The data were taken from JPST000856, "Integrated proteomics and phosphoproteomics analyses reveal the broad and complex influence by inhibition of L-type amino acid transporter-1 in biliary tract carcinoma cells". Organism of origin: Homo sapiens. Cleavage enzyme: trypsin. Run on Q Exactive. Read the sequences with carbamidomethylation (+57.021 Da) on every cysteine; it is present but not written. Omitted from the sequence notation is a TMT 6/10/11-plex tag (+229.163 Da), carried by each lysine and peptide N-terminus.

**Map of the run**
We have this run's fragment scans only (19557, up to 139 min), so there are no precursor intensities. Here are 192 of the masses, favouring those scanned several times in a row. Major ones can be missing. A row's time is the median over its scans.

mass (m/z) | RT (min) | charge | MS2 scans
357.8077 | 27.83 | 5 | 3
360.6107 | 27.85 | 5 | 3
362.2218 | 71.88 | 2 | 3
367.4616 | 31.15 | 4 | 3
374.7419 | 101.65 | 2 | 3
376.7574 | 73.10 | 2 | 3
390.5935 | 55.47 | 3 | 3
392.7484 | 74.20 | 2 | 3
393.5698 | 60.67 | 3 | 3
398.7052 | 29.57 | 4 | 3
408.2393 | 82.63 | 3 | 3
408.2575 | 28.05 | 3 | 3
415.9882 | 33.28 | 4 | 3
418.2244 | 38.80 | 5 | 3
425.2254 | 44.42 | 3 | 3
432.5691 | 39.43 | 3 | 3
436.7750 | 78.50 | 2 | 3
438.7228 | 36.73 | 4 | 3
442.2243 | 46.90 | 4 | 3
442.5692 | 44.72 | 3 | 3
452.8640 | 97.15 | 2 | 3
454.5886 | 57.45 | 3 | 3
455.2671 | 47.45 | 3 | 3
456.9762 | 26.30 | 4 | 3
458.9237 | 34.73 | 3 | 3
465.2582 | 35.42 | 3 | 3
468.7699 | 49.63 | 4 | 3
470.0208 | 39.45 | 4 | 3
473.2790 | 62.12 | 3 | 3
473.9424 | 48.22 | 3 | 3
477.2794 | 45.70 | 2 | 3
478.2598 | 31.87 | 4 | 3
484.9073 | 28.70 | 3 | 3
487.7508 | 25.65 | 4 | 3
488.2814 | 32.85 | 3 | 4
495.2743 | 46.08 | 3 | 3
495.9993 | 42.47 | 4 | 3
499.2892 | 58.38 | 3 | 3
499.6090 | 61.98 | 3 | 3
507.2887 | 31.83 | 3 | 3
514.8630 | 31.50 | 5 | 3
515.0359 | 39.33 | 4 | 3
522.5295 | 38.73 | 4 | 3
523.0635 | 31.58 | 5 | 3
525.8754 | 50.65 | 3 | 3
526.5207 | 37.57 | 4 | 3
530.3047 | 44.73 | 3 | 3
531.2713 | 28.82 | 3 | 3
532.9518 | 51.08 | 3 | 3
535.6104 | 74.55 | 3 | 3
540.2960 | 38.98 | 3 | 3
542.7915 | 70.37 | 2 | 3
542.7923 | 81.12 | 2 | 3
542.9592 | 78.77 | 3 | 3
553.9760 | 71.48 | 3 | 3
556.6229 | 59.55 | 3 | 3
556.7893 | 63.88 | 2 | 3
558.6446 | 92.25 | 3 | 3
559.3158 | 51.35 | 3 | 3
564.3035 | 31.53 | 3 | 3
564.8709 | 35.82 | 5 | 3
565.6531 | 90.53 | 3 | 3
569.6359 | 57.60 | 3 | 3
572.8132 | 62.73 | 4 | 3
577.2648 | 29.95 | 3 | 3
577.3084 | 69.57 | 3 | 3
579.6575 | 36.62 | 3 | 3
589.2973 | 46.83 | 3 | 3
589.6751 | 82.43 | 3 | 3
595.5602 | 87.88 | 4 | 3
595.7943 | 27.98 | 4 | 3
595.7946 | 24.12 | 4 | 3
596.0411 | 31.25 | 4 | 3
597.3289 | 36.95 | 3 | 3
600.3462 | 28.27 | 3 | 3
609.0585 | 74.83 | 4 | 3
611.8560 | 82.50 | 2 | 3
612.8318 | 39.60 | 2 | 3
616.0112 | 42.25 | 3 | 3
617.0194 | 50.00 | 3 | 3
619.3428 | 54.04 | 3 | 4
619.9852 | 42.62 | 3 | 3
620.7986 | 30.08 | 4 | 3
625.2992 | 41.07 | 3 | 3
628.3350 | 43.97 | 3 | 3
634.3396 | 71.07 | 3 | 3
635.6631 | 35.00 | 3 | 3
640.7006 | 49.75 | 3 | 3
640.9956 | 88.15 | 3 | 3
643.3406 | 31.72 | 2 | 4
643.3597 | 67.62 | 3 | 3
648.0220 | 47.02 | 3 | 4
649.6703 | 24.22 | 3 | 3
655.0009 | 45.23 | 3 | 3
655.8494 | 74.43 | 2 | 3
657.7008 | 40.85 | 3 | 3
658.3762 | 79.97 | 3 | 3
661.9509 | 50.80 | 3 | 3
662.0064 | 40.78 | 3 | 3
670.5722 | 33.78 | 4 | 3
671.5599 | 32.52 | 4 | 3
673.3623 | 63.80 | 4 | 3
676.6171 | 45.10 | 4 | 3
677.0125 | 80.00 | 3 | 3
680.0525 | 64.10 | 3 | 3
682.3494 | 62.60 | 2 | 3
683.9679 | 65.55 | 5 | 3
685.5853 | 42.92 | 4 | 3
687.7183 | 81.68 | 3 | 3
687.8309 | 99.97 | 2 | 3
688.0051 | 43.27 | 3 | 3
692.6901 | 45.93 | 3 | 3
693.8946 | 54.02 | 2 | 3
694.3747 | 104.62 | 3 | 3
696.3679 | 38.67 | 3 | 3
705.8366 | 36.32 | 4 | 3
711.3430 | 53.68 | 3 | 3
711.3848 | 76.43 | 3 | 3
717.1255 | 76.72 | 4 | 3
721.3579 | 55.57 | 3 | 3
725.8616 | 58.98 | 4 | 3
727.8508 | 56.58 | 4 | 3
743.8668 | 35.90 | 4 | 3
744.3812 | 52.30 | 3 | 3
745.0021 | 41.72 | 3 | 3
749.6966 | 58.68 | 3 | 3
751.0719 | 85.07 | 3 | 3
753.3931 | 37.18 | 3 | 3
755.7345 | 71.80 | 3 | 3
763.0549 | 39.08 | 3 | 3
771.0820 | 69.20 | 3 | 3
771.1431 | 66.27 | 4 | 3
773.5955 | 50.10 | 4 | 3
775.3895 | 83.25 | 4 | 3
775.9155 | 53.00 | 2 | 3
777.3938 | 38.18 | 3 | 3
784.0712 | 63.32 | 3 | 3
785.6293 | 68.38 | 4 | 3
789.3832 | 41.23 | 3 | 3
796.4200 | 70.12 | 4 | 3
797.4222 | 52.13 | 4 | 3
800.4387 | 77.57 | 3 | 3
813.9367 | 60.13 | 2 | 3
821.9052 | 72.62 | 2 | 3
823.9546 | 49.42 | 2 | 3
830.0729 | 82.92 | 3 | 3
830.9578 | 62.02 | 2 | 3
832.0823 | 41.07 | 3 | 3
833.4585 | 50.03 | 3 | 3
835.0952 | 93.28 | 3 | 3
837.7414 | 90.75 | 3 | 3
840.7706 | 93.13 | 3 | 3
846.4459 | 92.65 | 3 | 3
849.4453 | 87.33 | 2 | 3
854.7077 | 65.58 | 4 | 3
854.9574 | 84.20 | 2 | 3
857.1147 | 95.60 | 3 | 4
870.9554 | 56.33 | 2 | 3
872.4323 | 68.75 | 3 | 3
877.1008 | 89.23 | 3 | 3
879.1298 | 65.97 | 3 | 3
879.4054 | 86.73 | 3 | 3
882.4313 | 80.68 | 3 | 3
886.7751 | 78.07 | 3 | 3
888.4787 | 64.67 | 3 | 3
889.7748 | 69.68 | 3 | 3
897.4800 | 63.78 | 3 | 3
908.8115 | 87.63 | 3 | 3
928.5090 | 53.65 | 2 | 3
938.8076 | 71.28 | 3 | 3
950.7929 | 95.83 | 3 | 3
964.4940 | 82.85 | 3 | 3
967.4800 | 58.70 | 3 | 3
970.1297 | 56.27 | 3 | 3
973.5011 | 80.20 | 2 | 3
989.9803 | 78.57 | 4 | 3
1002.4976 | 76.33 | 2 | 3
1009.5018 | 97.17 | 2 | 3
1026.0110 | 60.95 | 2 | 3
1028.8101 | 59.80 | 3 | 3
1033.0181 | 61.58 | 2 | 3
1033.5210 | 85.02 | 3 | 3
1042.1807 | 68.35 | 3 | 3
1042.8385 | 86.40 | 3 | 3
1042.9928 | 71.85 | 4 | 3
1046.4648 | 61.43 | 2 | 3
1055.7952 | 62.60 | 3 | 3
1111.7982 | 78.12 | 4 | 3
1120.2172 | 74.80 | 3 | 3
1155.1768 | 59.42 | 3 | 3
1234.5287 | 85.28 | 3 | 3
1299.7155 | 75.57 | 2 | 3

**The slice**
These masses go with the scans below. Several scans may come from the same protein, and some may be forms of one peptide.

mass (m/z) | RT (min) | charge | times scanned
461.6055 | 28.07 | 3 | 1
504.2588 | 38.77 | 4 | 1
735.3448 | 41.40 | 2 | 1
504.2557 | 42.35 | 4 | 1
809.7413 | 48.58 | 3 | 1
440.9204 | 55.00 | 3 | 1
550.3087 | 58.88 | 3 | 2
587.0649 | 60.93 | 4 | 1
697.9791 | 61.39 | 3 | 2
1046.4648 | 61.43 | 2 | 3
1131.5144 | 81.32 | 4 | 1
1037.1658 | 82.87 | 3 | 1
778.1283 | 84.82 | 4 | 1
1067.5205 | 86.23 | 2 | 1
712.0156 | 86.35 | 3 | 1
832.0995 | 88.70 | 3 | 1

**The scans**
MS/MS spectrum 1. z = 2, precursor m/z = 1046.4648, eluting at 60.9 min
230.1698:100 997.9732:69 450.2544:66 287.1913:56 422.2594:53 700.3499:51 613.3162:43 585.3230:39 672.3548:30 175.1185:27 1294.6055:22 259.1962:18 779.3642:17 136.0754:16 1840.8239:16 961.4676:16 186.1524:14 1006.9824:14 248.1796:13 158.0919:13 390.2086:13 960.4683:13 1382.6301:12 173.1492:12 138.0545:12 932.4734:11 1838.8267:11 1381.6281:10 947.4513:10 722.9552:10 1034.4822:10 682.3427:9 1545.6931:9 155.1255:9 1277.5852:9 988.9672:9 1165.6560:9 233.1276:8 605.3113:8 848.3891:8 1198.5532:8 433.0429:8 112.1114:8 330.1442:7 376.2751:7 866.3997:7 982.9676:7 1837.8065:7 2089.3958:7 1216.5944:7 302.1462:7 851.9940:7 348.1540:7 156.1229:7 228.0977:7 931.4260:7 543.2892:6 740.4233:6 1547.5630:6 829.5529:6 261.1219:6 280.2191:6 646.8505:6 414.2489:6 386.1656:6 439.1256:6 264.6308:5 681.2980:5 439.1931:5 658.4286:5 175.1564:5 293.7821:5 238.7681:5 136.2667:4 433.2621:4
Proposed peptides:
1. GYYSPYSVS[+79.9663]GSGSTAGSR (prob. 0.50)
2. GYYSPYS[+79.9663]VSGSGSTAGSR (prob. 0.45)
The doubt is over which residue is modified.
Protein: Plectin (PLEC, Q15149)
Interpreted peaks for the first candidate:
| m/z | ion |
|---|---|
| 175.1185 | y1 |
| 390.2086 | y4 |
| 779.3642 | y9 |
| 287.1913 | b1 |
| 450.2544 | b2 |
| 613.3162 | b3 |
| 700.3499 | b4 |
| 960.4683 | b6 |
| 158.0919 | y1-NH3 |
| 302.1462 | y3-NH3 |
| 848.3891 | y10-H3PO4 |
| 947.4513 | y11-H3PO4 |
| 1034.4822 | y12-H3PO4 |
| 1294.6055 | y14-H3PO4 |
| 1381.6281 | y15-H3PO4 |
| 682.3427 | b4-H2O |
| 259.1962 | a1 |
| 422.2594 | a2 |
| 585.3230 | a3 |
| 672.3548 | a4 |
| 932.4734 | a6 |
| 233.1276 | int. PY-CO |
| 261.1219 | int. PY |
| 330.1442 | int. YSP-H2O |
| 348.1540 | int. YSP |
| 136.0754 | imm. Y |
| 230.1698 | whole tag |
| 1382.6301 | y15-H3PO4 iso1 |

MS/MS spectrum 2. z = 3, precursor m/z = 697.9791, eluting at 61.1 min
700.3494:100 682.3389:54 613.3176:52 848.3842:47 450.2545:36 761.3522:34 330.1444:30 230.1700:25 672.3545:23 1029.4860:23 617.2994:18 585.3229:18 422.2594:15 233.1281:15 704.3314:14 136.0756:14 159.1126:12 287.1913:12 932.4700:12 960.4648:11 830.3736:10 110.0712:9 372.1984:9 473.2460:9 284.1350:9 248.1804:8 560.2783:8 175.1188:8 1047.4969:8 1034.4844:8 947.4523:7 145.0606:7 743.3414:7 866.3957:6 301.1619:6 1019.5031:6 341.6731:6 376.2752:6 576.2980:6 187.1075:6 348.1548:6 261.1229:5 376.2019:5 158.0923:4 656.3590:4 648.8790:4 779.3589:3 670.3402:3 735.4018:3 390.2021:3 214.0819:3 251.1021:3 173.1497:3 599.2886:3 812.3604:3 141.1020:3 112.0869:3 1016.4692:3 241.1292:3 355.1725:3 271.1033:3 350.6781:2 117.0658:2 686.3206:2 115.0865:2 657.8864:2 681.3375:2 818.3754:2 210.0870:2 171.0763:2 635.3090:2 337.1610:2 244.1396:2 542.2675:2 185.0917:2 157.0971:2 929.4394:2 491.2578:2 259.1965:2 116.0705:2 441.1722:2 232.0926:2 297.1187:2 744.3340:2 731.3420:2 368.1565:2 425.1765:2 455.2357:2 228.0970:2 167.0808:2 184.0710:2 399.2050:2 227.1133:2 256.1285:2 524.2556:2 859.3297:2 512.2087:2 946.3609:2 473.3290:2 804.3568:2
Proposed peptides:
1. GYYSPYSVSGS[+79.9663]GSTAGSR (prob. 0.50)
2. GYYSPYSVSGSGS[+79.9663]TAGSR (prob. 0.30)
3. GYYSPYSVSGSGSTAGS[+79.9663]R (prob. 0.15)
The doubt is over which residue is modified.
Protein: Plectin (PLEC, Q15149)
Interpreted peaks for the first candidate:
| m/z | ion |
|---|---|
| 175.1188 | y1 |
| 491.2578 | y5 |
| 635.3090 | y7 |
| 859.3297 | y9 |
| 946.3609 | y10 |
| 287.1913 | b1 |
| 450.2545 | b2 |
| 613.3176 | b3 |
| 700.3494 | b4 |
| 960.4648 | b6 |
| 1047.4969 | b7 |
| 158.0923 | y1-NH3 |
| 244.1396 | y2-H2O |
| 301.1619 | y3-H2O |
| 372.1984 | y4-H2O |
| 473.2460 | y5-H2O |
| 560.2783 | y6-H2O |
| 617.2994 | y7-H2O |
| 704.3314 | y8-H3PO4 |
| 761.3522 | y9-H3PO4 |
| 848.3842 | y10-H3PO4 |
| 947.4523 | y11-H3PO4 |
| 1034.4844 | y12-H3PO4 |
| 682.3389 | b4-H2O |
| 1029.4860 | b7-H2O |
| 259.1965 | a1 |
| 422.2594 | a2 |
| 585.3229 | a3 |
| 672.3545 | a4 |
| 932.4700 | a6 |
| 1019.5031 | a7 |
| 117.0658 | int. SG-CO |
| 145.0606 | int. SG |
| 157.0971 | int. SP-CO |
| 159.1126 | int. SV-CO |
| 167.0808 | int. SP-H2O |
| 185.0917 | int. SP |
| 187.1075 | int. SV |
| 233.1281 | int. PY-CO |
| 251.1021 | int. YS |
| 261.1229 | int. PY |
| 330.1444 | int. YSP-H2O |
| 348.1548 | int. YSP |
| 112.0869 | imm. R-NH3 |
| 136.0756 | imm. Y |
| 230.1700 | whole tag |

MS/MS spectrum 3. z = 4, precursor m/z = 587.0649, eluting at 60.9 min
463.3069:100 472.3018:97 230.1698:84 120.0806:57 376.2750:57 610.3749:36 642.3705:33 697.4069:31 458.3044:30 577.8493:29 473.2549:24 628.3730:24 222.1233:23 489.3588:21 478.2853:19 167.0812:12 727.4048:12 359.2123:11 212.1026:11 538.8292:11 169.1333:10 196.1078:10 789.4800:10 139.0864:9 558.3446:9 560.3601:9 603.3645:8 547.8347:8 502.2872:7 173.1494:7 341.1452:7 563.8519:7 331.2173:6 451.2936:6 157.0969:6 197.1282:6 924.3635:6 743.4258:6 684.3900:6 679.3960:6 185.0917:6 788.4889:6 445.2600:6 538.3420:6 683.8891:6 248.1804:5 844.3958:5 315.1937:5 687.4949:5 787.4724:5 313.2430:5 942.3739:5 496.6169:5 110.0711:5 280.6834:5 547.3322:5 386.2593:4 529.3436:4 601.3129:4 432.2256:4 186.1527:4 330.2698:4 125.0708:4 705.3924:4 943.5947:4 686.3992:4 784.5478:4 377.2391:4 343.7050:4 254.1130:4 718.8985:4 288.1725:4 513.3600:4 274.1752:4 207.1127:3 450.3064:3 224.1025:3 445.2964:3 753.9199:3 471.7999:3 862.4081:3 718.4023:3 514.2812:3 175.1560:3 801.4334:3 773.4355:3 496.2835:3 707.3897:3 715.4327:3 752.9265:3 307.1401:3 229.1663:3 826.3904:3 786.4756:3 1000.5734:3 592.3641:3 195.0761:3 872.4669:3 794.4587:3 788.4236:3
Proposed peptides:
1. ENIKPNET[+79.9663]SPSFSK (prob. 0.65)
2. ENIKPNETS[+79.9663]PSFSK (prob. 0.35)
The doubt is over which residue is modified.
Protein: Ataxin-2 (ATXN2, Q99700)
Interpreted peaks for the first candidate:
| m/z | ion |
|---|---|
| 376.2750 | y1 |
| 463.3069 | y2 |
| 610.3749 | y3 |
| 697.4069 | y4 |
| 794.4587 | y5 |
| 359.2123 | b1 |
| 473.2549 | b2 |
| 943.5947 | b4 |
| 472.3018 | b4^2 |
| 577.8493 | b6^2 |
| 642.3705 | b7^2 |
| 445.2964 | y2-H2O |
| 592.3641 | y3-H2O |
| 679.3960 | y4-H2O |
| 683.8891 | b8-H3PO4^2 |
| 727.4048 | b9-H3PO4^2 |
| 331.2173 | a1 |
| 445.2600 | a2 |
| 558.3446 | a3 |
| 157.0969 | int. SP-CO |
| 167.0812 | int. SP-H2O |
| 185.0917 | int. SP |
| 212.1026 | int. PN |
| 341.1452 | int. PNE |
| 120.0806 | imm. F |
| 230.1698 | whole tag |
| 684.3900 | b8-H3PO4^2 iso1 |

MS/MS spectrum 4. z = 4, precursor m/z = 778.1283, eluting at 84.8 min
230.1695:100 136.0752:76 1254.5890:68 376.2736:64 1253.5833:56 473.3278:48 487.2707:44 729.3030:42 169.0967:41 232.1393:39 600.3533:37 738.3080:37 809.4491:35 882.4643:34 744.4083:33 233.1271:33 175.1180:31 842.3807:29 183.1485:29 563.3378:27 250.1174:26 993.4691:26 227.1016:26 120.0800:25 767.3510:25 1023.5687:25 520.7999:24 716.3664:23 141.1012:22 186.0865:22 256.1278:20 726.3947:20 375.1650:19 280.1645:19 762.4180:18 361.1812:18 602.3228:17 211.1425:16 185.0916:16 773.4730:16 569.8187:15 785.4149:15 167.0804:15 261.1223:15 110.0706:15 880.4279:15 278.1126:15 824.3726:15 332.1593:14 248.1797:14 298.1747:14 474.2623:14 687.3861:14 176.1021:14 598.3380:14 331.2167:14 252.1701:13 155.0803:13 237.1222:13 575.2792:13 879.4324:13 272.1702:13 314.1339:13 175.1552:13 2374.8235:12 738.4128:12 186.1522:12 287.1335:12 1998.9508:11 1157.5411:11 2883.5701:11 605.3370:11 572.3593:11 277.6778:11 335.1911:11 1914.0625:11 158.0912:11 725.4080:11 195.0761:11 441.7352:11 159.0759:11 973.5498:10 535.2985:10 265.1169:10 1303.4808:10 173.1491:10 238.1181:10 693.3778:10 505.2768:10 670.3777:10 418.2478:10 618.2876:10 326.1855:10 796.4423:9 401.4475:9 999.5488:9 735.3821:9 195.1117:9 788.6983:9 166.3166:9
Proposed peptides:
1. TSS[+79.9663]ISGPLSPAYTGQVPYNYNQLEGR picked at isotope +1 (prob. 0.80)
2. TSSIS[+79.9663]GPLSPAYTGQVPYNYNQLEGR picked at isotope +1 (prob. 0.10)
The doubt is over which residue is modified.
Protein: Isoform 2 of Spectrin beta chain, non-erythrocytic 1 (SPTBN1, Q01082-3)
Interpreted peaks for the first candidate:
| m/z | ion |
|---|---|
| 175.1180 | y1 |
| 232.1393 | y2 |
| 361.1812 | y3 |
| 474.2623 | y4 |
| 602.3228 | y5 |
| 716.3664 | y6 |
| 879.4324 | y7 |
| 993.4691 | y8 |
| 1253.5833 | y10 |
| 331.2167 | b1 |
| 418.2478 | b2 |
| 842.3807 | b6 |
| 158.0912 | y1-NH3 |
| 618.2876 | y10-H2O^2 |
| 487.2707 | b3-H3PO4 |
| 600.3533 | b4-H3PO4 |
| 687.3861 | b5-H3PO4 |
| 767.3510 | b5-H2O |
| 744.4083 | b6-H3PO4 |
| 824.3726 | b6-H2O |
| 238.1181 | int. SPA-H2O |
| 256.1278 | int. SPA |
| 280.1645 | int. PLS-H2O |
| 287.1335 | int. TGQ |
| 298.1747 | int. PLS |
| 332.1593 | int. PAY |
| 375.1650 | int. PYN |
| 136.0752 | imm. Y |
| 230.1695 | whole tag |
| 880.4279 | y7 iso1 |
| 1254.5890 | y10 iso1 |

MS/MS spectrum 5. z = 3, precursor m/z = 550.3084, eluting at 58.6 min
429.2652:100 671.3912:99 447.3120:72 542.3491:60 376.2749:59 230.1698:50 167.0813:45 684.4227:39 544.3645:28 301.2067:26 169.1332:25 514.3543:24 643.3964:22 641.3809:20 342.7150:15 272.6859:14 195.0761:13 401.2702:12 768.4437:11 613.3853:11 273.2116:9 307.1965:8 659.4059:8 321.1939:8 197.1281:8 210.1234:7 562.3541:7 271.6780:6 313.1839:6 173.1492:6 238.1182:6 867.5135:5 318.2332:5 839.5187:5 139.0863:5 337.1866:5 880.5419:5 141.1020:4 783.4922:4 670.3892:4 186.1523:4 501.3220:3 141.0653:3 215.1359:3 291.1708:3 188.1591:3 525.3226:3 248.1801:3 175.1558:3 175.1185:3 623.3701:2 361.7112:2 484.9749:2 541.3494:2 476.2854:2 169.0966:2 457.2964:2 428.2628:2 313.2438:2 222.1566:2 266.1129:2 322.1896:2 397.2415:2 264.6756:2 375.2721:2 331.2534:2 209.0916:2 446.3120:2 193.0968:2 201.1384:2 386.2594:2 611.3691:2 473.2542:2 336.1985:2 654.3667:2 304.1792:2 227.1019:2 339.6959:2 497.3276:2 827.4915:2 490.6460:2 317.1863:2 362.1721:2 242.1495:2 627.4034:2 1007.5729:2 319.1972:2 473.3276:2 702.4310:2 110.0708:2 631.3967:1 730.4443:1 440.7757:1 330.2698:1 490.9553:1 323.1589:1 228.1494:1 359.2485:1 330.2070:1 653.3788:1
Proposed peptides:
1. AQLEPVAS[+79.9663]PAK (prob. 0.99)
Protein: Plectin (PLEC, Q15149)
Interpreted peaks:
| m/z | ion |
|---|---|
| 376.2749 | y1 |
| 447.3120 | y2 |
| 544.3645 | y3 |
| 272.6859 | y3^2 |
| 301.2067 | b1 |
| 429.2652 | b2 |
| 542.3491 | b3 |
| 671.3912 | b4 |
| 768.4437 | b5 |
| 867.5135 | b6 |
| 359.2485 | y1-NH3 |
| 613.3853 | y4-H3PO4 |
| 307.1965 | y4-H3PO4^2 |
| 684.4227 | y5-H3PO4 |
| 342.7150 | y5-H3PO4^2 |
| 783.4922 | y6-H3PO4 |
| 880.5419 | y7-H3PO4 |
| 440.7757 | y7-H3PO4^2 |
| 525.3226 | b3-NH3 |
| 653.3788 | b4-H2O |
| 654.3667 | b4-NH3 |
| 1007.5729 | b8-H3PO4 |
| 273.2116 | a1 |
| 401.2702 | a2 |
| 514.3543 | a3 |
| 643.3964 | a4 |
| 839.5187 | a6 |
| 141.1020 | int. PA-CO |
| 169.0966 | int. PA |
| 169.1332 | int. PV-CO |
| 197.1281 | int. PV |
| 209.0916 | int. EP-H2O |
| 227.1019 | int. EP |
| 242.1495 | int. QL |
| 230.1698 | whole tag |

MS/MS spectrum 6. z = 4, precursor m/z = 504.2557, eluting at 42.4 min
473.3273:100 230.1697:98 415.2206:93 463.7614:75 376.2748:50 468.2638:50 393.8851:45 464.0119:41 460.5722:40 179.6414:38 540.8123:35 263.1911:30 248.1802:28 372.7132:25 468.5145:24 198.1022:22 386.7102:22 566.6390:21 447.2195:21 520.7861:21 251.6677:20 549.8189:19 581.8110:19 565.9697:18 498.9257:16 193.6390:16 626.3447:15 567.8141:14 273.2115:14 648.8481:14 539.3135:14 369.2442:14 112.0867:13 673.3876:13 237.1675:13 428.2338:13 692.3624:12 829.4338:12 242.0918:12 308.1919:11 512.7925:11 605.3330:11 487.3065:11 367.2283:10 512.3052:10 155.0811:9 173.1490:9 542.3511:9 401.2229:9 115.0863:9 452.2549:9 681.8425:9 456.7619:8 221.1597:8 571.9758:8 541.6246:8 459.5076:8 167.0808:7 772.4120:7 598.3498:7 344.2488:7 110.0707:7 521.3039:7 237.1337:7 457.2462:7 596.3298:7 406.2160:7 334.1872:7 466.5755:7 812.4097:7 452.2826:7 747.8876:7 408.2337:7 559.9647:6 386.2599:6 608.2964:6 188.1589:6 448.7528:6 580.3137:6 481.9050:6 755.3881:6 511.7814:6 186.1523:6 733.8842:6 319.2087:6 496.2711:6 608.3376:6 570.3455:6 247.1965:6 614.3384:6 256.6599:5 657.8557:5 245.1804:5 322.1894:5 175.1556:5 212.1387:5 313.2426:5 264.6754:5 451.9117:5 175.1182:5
Proposed peptides:
1. RM[+15.9949]SSEGPPRMS[+79.9663]PK (prob. 0.95)
Protein: Ataxin-2 (ATXN2, Q99700)
Interpreted peaks:
| m/z | ion |
|---|---|
| 376.2748 | y1 |
| 473.3273 | y2 |
| 237.1675 | y2^2 |
| 193.6390 | b1^2 |
| 447.2195 | b6^2 |
| 415.2206 | b9^3 |
| 542.3511 | y3-H3PO4 |
| 673.3876 | y4-H3PO4 |
| 512.3052 | y7-H3PO4^2 |
| 540.8123 | y8-H3PO4^2 |
| 605.3330 | y9-H3PO4^2 |
| 648.8481 | y10-H3PO4^2 |
| 692.3624 | y11-H3PO4^2 |
| 772.4120 | b5-CH4SO |
| 829.4338 | b6-CH4SO |
| 408.2337 | int. GPPR |
| 112.0867 | imm. R-NH3 |
| 230.1697 | whole tag |

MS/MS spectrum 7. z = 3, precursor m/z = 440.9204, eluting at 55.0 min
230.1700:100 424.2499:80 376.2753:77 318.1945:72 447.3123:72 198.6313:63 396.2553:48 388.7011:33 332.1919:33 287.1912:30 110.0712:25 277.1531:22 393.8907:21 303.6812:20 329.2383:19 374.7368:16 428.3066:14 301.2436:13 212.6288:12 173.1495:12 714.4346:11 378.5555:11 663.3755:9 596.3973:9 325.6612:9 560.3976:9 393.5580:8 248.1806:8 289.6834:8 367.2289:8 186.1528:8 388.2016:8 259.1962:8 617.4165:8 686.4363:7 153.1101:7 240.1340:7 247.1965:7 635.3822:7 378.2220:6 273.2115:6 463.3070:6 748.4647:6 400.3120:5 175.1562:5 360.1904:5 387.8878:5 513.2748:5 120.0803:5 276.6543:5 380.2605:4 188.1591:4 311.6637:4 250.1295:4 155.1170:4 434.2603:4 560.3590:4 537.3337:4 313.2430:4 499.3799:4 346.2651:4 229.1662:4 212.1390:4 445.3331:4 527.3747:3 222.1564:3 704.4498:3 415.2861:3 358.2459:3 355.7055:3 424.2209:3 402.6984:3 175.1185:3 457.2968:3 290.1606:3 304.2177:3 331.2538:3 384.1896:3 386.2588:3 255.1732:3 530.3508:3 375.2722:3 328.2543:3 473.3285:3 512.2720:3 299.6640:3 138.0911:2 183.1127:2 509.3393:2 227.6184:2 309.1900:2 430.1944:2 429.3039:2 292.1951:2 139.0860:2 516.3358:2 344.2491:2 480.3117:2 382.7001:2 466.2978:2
Proposed peptides:
1. GHLS[+79.9663]GLAK (prob. 0.99)
Protein: Plectin (PLEC, Q15149)
Interpreted peaks:
| m/z | ion |
|---|---|
| 376.2753 | y1 |
| 447.3123 | y2 |
| 560.3976 | y3 |
| 617.4165 | y4 |
| 287.1912 | b1 |
| 424.2499 | b2 |
| 212.6288 | b2^2 |
| 537.3337 | b3 |
| 429.3039 | y2-H2O |
| 686.4363 | y5-H3PO4 |
| 303.6812 | b4-H3PO4^2 |
| 663.3755 | b5-H3PO4 |
| 332.1919 | b5-H3PO4^2 |
| 259.1962 | a1 |
| 396.2553 | a2 |
| 509.3393 | a3 |
| 110.0712 | imm. H |
| 230.1700 | whole tag |

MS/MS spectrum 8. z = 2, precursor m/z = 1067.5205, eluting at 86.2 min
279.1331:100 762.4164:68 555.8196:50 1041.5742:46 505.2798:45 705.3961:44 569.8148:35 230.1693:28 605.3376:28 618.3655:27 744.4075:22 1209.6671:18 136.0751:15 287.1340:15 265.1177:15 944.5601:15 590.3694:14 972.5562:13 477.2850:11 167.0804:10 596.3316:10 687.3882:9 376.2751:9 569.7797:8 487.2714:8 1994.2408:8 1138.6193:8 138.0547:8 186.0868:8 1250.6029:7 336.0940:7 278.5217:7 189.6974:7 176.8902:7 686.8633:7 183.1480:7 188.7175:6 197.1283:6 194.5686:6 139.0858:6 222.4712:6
Proposed peptides:
1. TSSISGPLS[+79.9663]PAYTGQVPY (prob. 0.99)
Protein: Isoform 2 of Spectrin beta chain, non-erythrocytic 1 (SPTBN1, Q01082-3)
Interpreted peaks:
| m/z | ion |
|---|---|
| 279.1331 | y2 |
| 505.2798 | b3 |
| 618.3655 | b4 |
| 705.3961 | b5 |
| 762.4164 | b6 |
| 972.5562 | b8 |
| 487.2714 | b3-H2O |
| 687.3882 | b5-H2O |
| 744.4075 | b6-H2O |
| 1041.5742 | b9-H3PO4 |
| 1138.6193 | b10-H3PO4 |
| 1209.6671 | b11-H3PO4 |
| 477.2850 | a3 |
| 590.3694 | a4 |
| 944.5601 | a8 |
| 186.0868 | int. GQ |
| 197.1283 | int. VP |
| 265.1177 | int. YT |
| 287.1340 | int. TGQ |
| 336.0940 | int. S[+79.9663]PA |
| 136.0751 | imm. Y |
| 230.1693 | whole tag |

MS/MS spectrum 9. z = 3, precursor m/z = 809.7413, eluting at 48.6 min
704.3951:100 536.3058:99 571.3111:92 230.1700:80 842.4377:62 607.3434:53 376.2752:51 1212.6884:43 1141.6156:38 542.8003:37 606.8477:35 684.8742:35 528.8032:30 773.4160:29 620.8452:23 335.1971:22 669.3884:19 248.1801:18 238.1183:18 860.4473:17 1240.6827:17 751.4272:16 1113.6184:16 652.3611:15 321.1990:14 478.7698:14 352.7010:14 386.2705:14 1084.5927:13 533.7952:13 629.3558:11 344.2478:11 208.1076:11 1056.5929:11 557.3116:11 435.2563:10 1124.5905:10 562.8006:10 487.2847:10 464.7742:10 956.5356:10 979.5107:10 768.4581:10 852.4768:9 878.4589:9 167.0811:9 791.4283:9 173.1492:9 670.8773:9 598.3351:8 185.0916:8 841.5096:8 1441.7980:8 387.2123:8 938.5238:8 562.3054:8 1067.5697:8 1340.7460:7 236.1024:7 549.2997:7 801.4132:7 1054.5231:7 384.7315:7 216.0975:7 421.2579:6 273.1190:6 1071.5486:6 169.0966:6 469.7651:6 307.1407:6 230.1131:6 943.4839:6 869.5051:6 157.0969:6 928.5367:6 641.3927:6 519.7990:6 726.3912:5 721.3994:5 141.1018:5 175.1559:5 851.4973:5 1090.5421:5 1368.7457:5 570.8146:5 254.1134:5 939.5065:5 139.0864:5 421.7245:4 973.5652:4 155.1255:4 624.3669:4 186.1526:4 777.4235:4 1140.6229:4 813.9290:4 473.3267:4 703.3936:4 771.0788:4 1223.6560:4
Proposed peptides:
1. RGPEVTSQGVQT[+79.9663]SSPACK (prob. 0.80)
2. RGPEVTSQGVQTSS[+79.9663]PACK (prob. 0.15)
3. RGPEVTSQGVQTS[+79.9663]SPACK (prob. 0.05)
The doubt is over which residue is modified.
Protein: Ataxin-2 (ATXN2, Q99700)
Interpreted peaks for the first candidate:
| m/z | ion |
|---|---|
| 376.2752 | y1 |
| 536.3058 | y2 |
| 607.3434 | y3 |
| 704.3951 | y4 |
| 352.7010 | y4^2 |
| 791.4283 | y5 |
| 878.4589 | y6 |
| 386.2705 | b1 |
| 669.3884 | b4 |
| 335.1971 | b4^2 |
| 768.4581 | b5 |
| 384.7315 | b5^2 |
| 869.5051 | b6 |
| 435.2563 | b6^2 |
| 956.5356 | b7 |
| 478.7698 | b7^2 |
| 1084.5927 | b8 |
| 542.8003 | b8^2 |
| 1141.6156 | b9 |
| 571.3111 | b9^2 |
| 1240.6827 | b10 |
| 620.8452 | b10^2 |
| 1368.7457 | b11 |
| 684.8742 | b11^2 |
| 773.4160 | y5-H2O |
| 387.2123 | y5-H2O^2 |
| 860.4473 | y6-H2O |
| 652.3611 | b4-NH3 |
| 751.4272 | b5-NH3 |
| 851.4973 | b6-H2O |
| 852.4768 | b6-NH3 |
| 938.5238 | b7-H2O |
| 939.5065 | b7-NH3 |
| 469.7651 | b7-H2O^2 |
| 1067.5697 | b8-NH3 |
| 533.7952 | b8-H2O^2 |
| 1124.5905 | b9-NH3 |
| 562.3054 | b9-H2O^2 |
| 562.8006 | b9-NH3^2 |
| 1223.6560 | b10-NH3 |
| 726.3912 | b12-H3PO4^2 |
| 641.3927 | a4 |
| 841.5096 | a6 |
| 928.5367 | a7 |
| 1056.5929 | a8 |
| 1113.6184 | a9 |
| 1212.6884 | a10 |
| 1340.7460 | a11 |
| 141.1018 | int. PA-CO |
| 157.0969 | int. GV |
| 167.0811 | int. SP-H2O |
| 169.0966 | int. PA |
| 185.0916 | int. SP |
| 216.0975 | int. SQ |
| 273.1190 | int. SQG |
| 230.1700 | whole tag |

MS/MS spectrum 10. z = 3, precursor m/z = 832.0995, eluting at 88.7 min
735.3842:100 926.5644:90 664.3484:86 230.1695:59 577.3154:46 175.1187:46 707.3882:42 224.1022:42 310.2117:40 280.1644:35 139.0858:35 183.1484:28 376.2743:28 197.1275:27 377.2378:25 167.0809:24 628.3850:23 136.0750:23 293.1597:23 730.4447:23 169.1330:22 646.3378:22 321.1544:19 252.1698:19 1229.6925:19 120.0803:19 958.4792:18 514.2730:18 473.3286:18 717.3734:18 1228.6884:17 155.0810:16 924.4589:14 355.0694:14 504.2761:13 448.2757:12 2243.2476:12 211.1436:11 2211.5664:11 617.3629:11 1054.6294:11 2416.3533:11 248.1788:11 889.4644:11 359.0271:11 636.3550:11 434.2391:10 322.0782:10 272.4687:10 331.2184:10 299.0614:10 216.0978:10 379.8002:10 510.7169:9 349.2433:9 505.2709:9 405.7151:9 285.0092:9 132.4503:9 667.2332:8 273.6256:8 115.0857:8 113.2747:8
Proposed peptides: none found

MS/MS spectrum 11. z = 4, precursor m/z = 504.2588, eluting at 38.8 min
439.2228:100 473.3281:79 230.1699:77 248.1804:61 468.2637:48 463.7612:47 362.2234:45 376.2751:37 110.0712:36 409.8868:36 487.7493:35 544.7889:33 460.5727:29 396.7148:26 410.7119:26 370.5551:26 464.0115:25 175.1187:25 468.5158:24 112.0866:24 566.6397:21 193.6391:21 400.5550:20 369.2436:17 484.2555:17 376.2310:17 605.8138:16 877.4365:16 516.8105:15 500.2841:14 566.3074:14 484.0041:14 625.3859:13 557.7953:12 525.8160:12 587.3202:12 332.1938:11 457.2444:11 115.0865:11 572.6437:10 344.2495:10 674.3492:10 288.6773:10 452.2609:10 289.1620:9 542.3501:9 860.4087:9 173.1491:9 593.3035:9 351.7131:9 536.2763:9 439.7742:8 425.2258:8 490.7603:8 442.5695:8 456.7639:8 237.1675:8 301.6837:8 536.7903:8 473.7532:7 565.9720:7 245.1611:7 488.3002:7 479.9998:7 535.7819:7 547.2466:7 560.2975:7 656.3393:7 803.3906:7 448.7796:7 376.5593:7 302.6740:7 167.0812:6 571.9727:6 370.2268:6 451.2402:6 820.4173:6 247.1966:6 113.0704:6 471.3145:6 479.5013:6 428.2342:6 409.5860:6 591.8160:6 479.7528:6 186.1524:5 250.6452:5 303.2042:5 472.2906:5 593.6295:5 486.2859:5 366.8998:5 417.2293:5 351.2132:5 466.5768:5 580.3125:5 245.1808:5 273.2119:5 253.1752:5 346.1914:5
Same precursor as scan 6, but 4 min earlier. A modification may sit on another residue here, which would move the fragments between the two sites. Recurring here: scan 6's b1^2, y1, y2 and y2^2.
Proposed peptides:
1. RMSSEGPPRM[+15.9949]S[+79.9663]PK (prob. 0.90)
Protein: Ataxin-2 (ATXN2, Q99700)
Interpreted peaks:
| m/z | ion |
|---|---|
| 376.2751 | y1 |
| 473.3281 | y2 |
| 237.1675 | y2^2 |
| 193.6391 | b1^2 |
| 302.6740 | b3^2 |
| 346.1914 | b4^2 |
| 820.4173 | b5 |
| 410.7119 | b5^2 |
| 877.4365 | b6 |
| 439.2228 | b6^2 |
| 487.7493 | b7^2 |
| 536.2763 | b8^2 |
| 409.8868 | b9^3 |
| 542.3501 | y3-H3PO4 |
| 500.2841 | b2-NH3 |
| 250.6452 | b2-NH3^2 |
| 587.3202 | b3-NH3 |
| 674.3492 | b4-NH3 |
| 803.3906 | b5-NH3 |
| 860.4087 | b6-NH3 |
| 605.8138 | b9-NH3^2 |
| 351.2132 | int. PPR |
| 112.0866 | imm. R-NH3 |
| 230.1699 | whole tag |

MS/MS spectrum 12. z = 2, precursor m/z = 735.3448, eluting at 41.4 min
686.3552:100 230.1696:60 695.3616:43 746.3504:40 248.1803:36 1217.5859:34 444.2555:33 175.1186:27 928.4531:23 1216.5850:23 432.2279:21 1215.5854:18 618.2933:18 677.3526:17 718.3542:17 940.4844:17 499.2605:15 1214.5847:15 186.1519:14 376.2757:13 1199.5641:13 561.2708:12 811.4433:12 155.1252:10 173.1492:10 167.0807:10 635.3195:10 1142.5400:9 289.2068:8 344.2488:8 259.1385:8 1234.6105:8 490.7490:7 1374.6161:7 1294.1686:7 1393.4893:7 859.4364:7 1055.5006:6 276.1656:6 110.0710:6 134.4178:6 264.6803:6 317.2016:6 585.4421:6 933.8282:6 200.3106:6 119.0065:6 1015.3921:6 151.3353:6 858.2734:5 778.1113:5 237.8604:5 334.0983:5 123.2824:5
Proposed peptides:
1. SDEGQLS[+79.9663]PATR (prob. 0.99)
Protein: Plectin (PLEC, Q15149)
Interpreted peaks:
| m/z | ion |
|---|---|
| 175.1186 | y1 |
| 276.1656 | y2 |
| 444.2555 | y4 |
| 317.2016 | b1 |
| 432.2279 | b2 |
| 561.2708 | b3 |
| 618.2933 | b4 |
| 746.3504 | b5 |
| 859.4364 | b6 |
| 259.1385 | y2-NH3 |
| 811.4433 | y8-H3PO4 |
| 940.4844 | y9-H3PO4 |
| 1055.5006 | y10-H3PO4 |
| 928.4531 | b7-H3PO4 |
| 289.2068 | a1 |
| 718.3542 | a5 |
| 686.3552 | parent-H3PO4^2 |
| 230.1696 | whole tag |

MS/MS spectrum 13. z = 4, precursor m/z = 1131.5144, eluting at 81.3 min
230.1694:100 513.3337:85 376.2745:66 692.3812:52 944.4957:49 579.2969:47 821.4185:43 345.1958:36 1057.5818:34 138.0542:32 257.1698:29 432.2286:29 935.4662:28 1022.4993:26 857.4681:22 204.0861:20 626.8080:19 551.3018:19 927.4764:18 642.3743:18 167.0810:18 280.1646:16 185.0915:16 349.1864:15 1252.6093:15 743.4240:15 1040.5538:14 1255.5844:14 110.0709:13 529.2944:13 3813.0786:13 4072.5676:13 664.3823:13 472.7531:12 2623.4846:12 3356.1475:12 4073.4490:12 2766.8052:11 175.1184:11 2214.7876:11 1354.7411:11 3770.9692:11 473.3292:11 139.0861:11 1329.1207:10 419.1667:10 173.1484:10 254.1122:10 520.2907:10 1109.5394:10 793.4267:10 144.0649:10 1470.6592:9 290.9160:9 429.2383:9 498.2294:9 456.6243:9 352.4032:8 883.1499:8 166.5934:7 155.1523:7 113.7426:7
Proposed peptides:
1. DSFIENSSSNCTS[+79.9663]GS[+79.9663]SKPNS[+79.9663]PSISPSILSNTEHK (prob. 0.15)
2. DSFIENSSSNCTS[+79.9663]GS[+79.9663]SKPNSPSIS[+79.9663]PSILSNTEHK (prob. 0.15)
3. DSFIENSSSNCT[+79.9663]S[+79.9663]GSSKPNS[+79.9663]PSISPSILSNTEHK (prob. 0.10)
4. DSFIENSSSNCT[+79.9663]S[+79.9663]GSSKPNSPSIS[+79.9663]PSILSNTEHK (prob. 0.10)
The doubt is over which residue is modified.
Protein: Ataxin-2 (ATXN2, Q99700), if the peptide is right
Interpreted peaks for the first candidate:
| m/z | ion |
|---|---|
| 376.2745 | y1 |
| 513.3337 | y2 |
| 257.1698 | y2^2 |
| 642.3743 | y3 |
| 743.4240 | y4 |
| 857.4681 | y5 |
| 429.2383 | y5^2 |
| 944.4957 | y6 |
| 472.7531 | y6^2 |
| 1057.5818 | y7 |
| 529.2944 | y7^2 |
| 1354.7411 | y10 |
| 345.1958 | b1 |
| 432.2286 | b2 |
| 579.2969 | b3 |
| 692.3812 | b4 |
| 821.4185 | b5 |
| 935.4662 | b6 |
| 1022.4993 | b7 |
| 1109.5394 | b8 |
| 927.4764 | y6-NH3 |
| 1040.5538 | y7-NH3 |
| 520.2907 | y7-H2O^2 |
| 551.3018 | a3 |
| 664.3823 | a4 |
| 793.4267 | a5 |
| 167.0810 | int. PS-H2O |
| 185.0915 | int. PS |
| 110.0709 | imm. H |
| 230.1694 | whole tag |

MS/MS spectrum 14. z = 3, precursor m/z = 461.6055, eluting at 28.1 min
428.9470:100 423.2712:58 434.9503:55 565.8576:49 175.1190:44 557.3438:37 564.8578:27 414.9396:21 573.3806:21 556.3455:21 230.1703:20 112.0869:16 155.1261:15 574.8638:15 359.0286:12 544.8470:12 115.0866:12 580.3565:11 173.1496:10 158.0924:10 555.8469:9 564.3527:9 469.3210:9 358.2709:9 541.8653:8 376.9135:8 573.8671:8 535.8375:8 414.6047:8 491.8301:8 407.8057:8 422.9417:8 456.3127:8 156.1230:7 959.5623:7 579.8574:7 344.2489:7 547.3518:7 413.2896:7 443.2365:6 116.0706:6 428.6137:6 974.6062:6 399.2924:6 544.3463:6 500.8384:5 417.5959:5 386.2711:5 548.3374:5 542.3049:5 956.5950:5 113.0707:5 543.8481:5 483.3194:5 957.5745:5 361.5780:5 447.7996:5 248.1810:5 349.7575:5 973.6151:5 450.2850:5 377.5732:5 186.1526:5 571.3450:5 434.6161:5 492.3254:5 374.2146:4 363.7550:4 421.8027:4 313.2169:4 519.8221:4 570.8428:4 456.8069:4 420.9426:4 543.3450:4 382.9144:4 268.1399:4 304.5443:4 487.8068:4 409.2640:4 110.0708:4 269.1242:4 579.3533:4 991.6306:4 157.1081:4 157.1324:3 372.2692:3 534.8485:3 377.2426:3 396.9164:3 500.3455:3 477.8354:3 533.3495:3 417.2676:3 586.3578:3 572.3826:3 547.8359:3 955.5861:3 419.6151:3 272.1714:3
Proposed peptides:
1. RKVS[+79.9663]AQR (prob. 0.85)
Protein: Plectin (PLEC, Q15149)
Interpreted peaks:
| m/z | ion |
|---|---|
| 175.1190 | y1 |
| 374.2146 | y3 |
| 386.2711 | b1 |
| 372.2692 | b2^2 |
| 421.8027 | b3^2 |
| 157.1081 | y1-H2O |
| 158.0924 | y1-NH3 |
| 443.2365 | y4-H3PO4 |
| 542.3049 | y5-H3PO4 |
| 450.2850 | y6-H3PO4^2 |
| 363.7550 | b2-NH3^2 |
| 413.2896 | b3-NH3^2 |
| 456.3127 | b4-H3PO4^2 |
| 491.8301 | b5-H3PO4^2 |
| 428.9470 | parent-H3PO4^3 |
| 112.0869 | imm. R-NH3 |
| 230.1703 | whole tag |

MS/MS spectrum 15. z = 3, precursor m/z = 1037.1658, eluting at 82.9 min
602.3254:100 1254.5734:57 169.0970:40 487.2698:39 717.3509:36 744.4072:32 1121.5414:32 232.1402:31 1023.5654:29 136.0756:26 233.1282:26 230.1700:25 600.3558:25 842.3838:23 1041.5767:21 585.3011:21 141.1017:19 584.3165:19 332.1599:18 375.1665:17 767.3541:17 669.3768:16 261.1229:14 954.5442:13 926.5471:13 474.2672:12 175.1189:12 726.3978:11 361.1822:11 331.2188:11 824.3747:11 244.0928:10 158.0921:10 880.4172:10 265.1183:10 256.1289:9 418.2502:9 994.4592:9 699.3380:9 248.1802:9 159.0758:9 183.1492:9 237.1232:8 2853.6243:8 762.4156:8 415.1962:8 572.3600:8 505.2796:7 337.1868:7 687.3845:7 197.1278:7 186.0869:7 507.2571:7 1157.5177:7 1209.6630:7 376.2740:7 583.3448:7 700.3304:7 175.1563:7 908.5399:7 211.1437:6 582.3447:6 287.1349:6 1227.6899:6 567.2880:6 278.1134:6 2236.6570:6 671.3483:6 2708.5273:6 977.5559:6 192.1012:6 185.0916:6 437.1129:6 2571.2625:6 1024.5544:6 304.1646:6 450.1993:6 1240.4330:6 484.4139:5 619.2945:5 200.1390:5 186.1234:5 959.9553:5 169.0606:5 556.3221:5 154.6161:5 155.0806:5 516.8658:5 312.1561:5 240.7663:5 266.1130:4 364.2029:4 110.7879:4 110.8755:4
Relative to scan 8, the neutral mass is about 975.45 Da heavier. Shared peaks include scan 8's b3 and b6. Moved by the same mass: that scan's y2 to 1254.5734 (y10 here).
Proposed peptides:
1. TSSISGPLSPAY[+79.9663]TGQVPYNYN[+0.9840]QLEGR (prob. 0.90)
Protein: Isoform 2 of Spectrin beta chain, non-erythrocytic 1 (SPTBN1, Q01082-3)
Interpreted peaks:
| m/z | ion |
|---|---|
| 175.1189 | y1 |
| 232.1402 | y2 |
| 361.1822 | y3 |
| 474.2672 | y4 |
| 602.3254 | y5 |
| 717.3509 | y6 |
| 880.4172 | y7 |
| 994.4592 | y8 |
| 1157.5177 | y9 |
| 1254.5734 | y10 |
| 331.2188 | b1 |
| 418.2502 | b2 |
| 505.2796 | b3 |
| 762.4156 | b6 |
| 1227.6899 | b11 |
| 158.0921 | y1-NH3 |
| 584.3165 | y5-H2O |
| 585.3011 | y5-NH3 |
| 699.3380 | y6-H2O |
| 700.3304 | y6-NH3 |
| 487.2698 | b3-H2O |
| 600.3558 | b4-H2O |
| 687.3845 | b5-H2O |
| 744.4072 | b6-H2O |
| 954.5442 | b8-H2O |
| 1041.5767 | b9-H2O |
| 1209.6630 | b11-H2O |
| 141.1017 | int. PA-CO |
| 155.0806 | int. GP |
| 159.0758 | int. TG |
| 169.0970 | int. PA |
| 183.1492 | int. PL-CO |
| 185.0916 | int. SP |
| 186.0869 | int. GQ |
| 197.1278 | int. VP |
| 211.1437 | int. PL |
| 233.1282 | int. PY-CO |
| 244.0928 | int. N[+0.9840]Q |
| 256.1289 | int. SPA |
| 261.1229 | int. PY |
| 278.1134 | int. YN |
| 287.1349 | int. TGQ |
| 375.1665 | int. PYN |
| 136.0756 | imm. Y |
| 230.1700 | whole tag |

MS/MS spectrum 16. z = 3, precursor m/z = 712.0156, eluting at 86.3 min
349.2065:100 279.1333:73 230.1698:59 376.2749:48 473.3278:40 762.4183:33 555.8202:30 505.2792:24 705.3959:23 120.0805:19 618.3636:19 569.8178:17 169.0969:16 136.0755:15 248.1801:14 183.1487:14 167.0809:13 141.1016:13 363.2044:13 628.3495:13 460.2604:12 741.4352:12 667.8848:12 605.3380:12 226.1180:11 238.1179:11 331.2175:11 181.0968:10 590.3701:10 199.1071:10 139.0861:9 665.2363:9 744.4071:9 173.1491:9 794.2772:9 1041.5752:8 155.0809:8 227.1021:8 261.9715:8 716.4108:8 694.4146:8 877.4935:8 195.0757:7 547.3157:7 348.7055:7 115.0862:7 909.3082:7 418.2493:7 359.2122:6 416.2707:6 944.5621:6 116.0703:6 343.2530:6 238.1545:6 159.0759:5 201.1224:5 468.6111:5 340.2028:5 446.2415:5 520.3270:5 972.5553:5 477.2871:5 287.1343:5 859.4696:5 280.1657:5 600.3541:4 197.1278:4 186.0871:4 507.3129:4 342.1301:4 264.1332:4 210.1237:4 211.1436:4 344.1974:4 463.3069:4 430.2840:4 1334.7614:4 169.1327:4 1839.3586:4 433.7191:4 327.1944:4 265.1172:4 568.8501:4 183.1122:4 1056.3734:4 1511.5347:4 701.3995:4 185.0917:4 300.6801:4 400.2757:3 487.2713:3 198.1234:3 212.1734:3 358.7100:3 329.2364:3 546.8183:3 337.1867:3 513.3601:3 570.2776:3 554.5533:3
The same neutral mass as scan 8, in a different charge state and at about the same time. Recurring here: scan 8's b3, b4, b5, b6, b8 and y2.
Proposed peptides:
1. TSSISGPLS[+79.9663]PAYTGQVPY (prob. 0.99)
Protein: Isoform 2 of Spectrin beta chain, non-erythrocytic 1 (SPTBN1, Q01082-3)
Interpreted peaks:
| m/z | ion |
|---|---|
| 279.1333 | y2 |
| 331.2175 | b1 |
| 418.2493 | b2 |
| 505.2792 | b3 |
| 618.3636 | b4 |
| 705.3959 | b5 |
| 762.4183 | b6 |
| 859.4696 | b7 |
| 972.5553 | b8 |
| 487.2713 | b3-H2O |
| 600.3541 | b4-H2O |
| 744.4071 | b6-H2O |
| 1041.5752 | b9-H3PO4 |
| 477.2871 | a3 |
| 590.3701 | a4 |
| 944.5621 | a8 |
| 287.1343 | int. TGQ |
| 136.0755 | imm. Y |
| 230.1698 | whole tag |

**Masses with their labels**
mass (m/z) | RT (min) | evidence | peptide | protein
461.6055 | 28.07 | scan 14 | RKVS[+79.9663]AQR | PLEC
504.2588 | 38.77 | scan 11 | RMSSEGPPRM[+15.9949]S[+79.9663]PK | ATXN2
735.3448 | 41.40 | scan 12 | SDEGQLS[+79.9663]PATR | PLEC
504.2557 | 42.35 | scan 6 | RM[+15.9949]SSEGPPRMS[+79.9663]PK | ATXN2
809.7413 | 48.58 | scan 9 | RGPEVTSQGVQT[+79.9663]SSPACK (site uncertain) | ATXN2
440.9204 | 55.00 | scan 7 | GHLS[+79.9663]GLAK | PLEC
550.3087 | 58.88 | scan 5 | AQLEPVAS[+79.9663]PAK | PLEC
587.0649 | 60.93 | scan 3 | ENIKPNET[+79.9663]SPSFSK (site uncertain) | ATXN2
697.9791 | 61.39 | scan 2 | GYYSPYSVSGS[+79.9663]GSTAGSR (site uncertain) | PLEC
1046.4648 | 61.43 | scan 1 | GYYSPYSVS[+79.9663]GSGSTAGSR (site uncertain) | PLEC
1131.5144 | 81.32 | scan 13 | DSFIENSSSNCTS[+79.9663]GS[+79.9663]SKPNS[+79.9663]PSISPSILSNTEHK (only a guess) | ATXN2, if the peptide is right
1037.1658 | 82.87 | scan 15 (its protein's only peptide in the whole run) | TSSISGPLSPAY[+79.9663]TGQVPYNYN[+0.9840]QLEGR | SPTBN1 (rests on one peptide)
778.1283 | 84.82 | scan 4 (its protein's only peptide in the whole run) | TSS[+79.9663]ISGPLSPAYTGQVPYNYNQLEGR picked at isotope +1 (site uncertain) | SPTBN1 (rests on one peptide)
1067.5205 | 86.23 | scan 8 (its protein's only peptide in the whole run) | TSSISGPLS[+79.9663]PAYTGQVPY | SPTBN1 (rests on one peptide)
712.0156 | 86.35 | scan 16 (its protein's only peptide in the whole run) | TSSISGPLS[+79.9663]PAYTGQVPY | SPTBN1 (rests on one peptide)
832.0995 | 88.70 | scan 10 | no label | -

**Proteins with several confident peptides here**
- Scans 1, 2, 5, 7, 12 and 14: 5 peptides of Plectin (PLEC, Q15149). These scans cover residues 714-724, 916-923, 1428-1438, 2788-2794 and 4610-4627 of its 4684 residues.
- Scans 3, 6, 9 and 11: 3 peptides of Ataxin-2 (ATXN2, Q99700). These scans cover residues 614-626, 764-777 and 876-893 of its 1313 residues. Scan 13 may belong here too.
- Scans 4, 8, 15 and 16: 2 peptides of Isoform 2 of Spectrin beta chain, non-erythrocytic 1 (SPTBN1, Q01082-3). These scans cover residues 6-31 of its 2155 residues.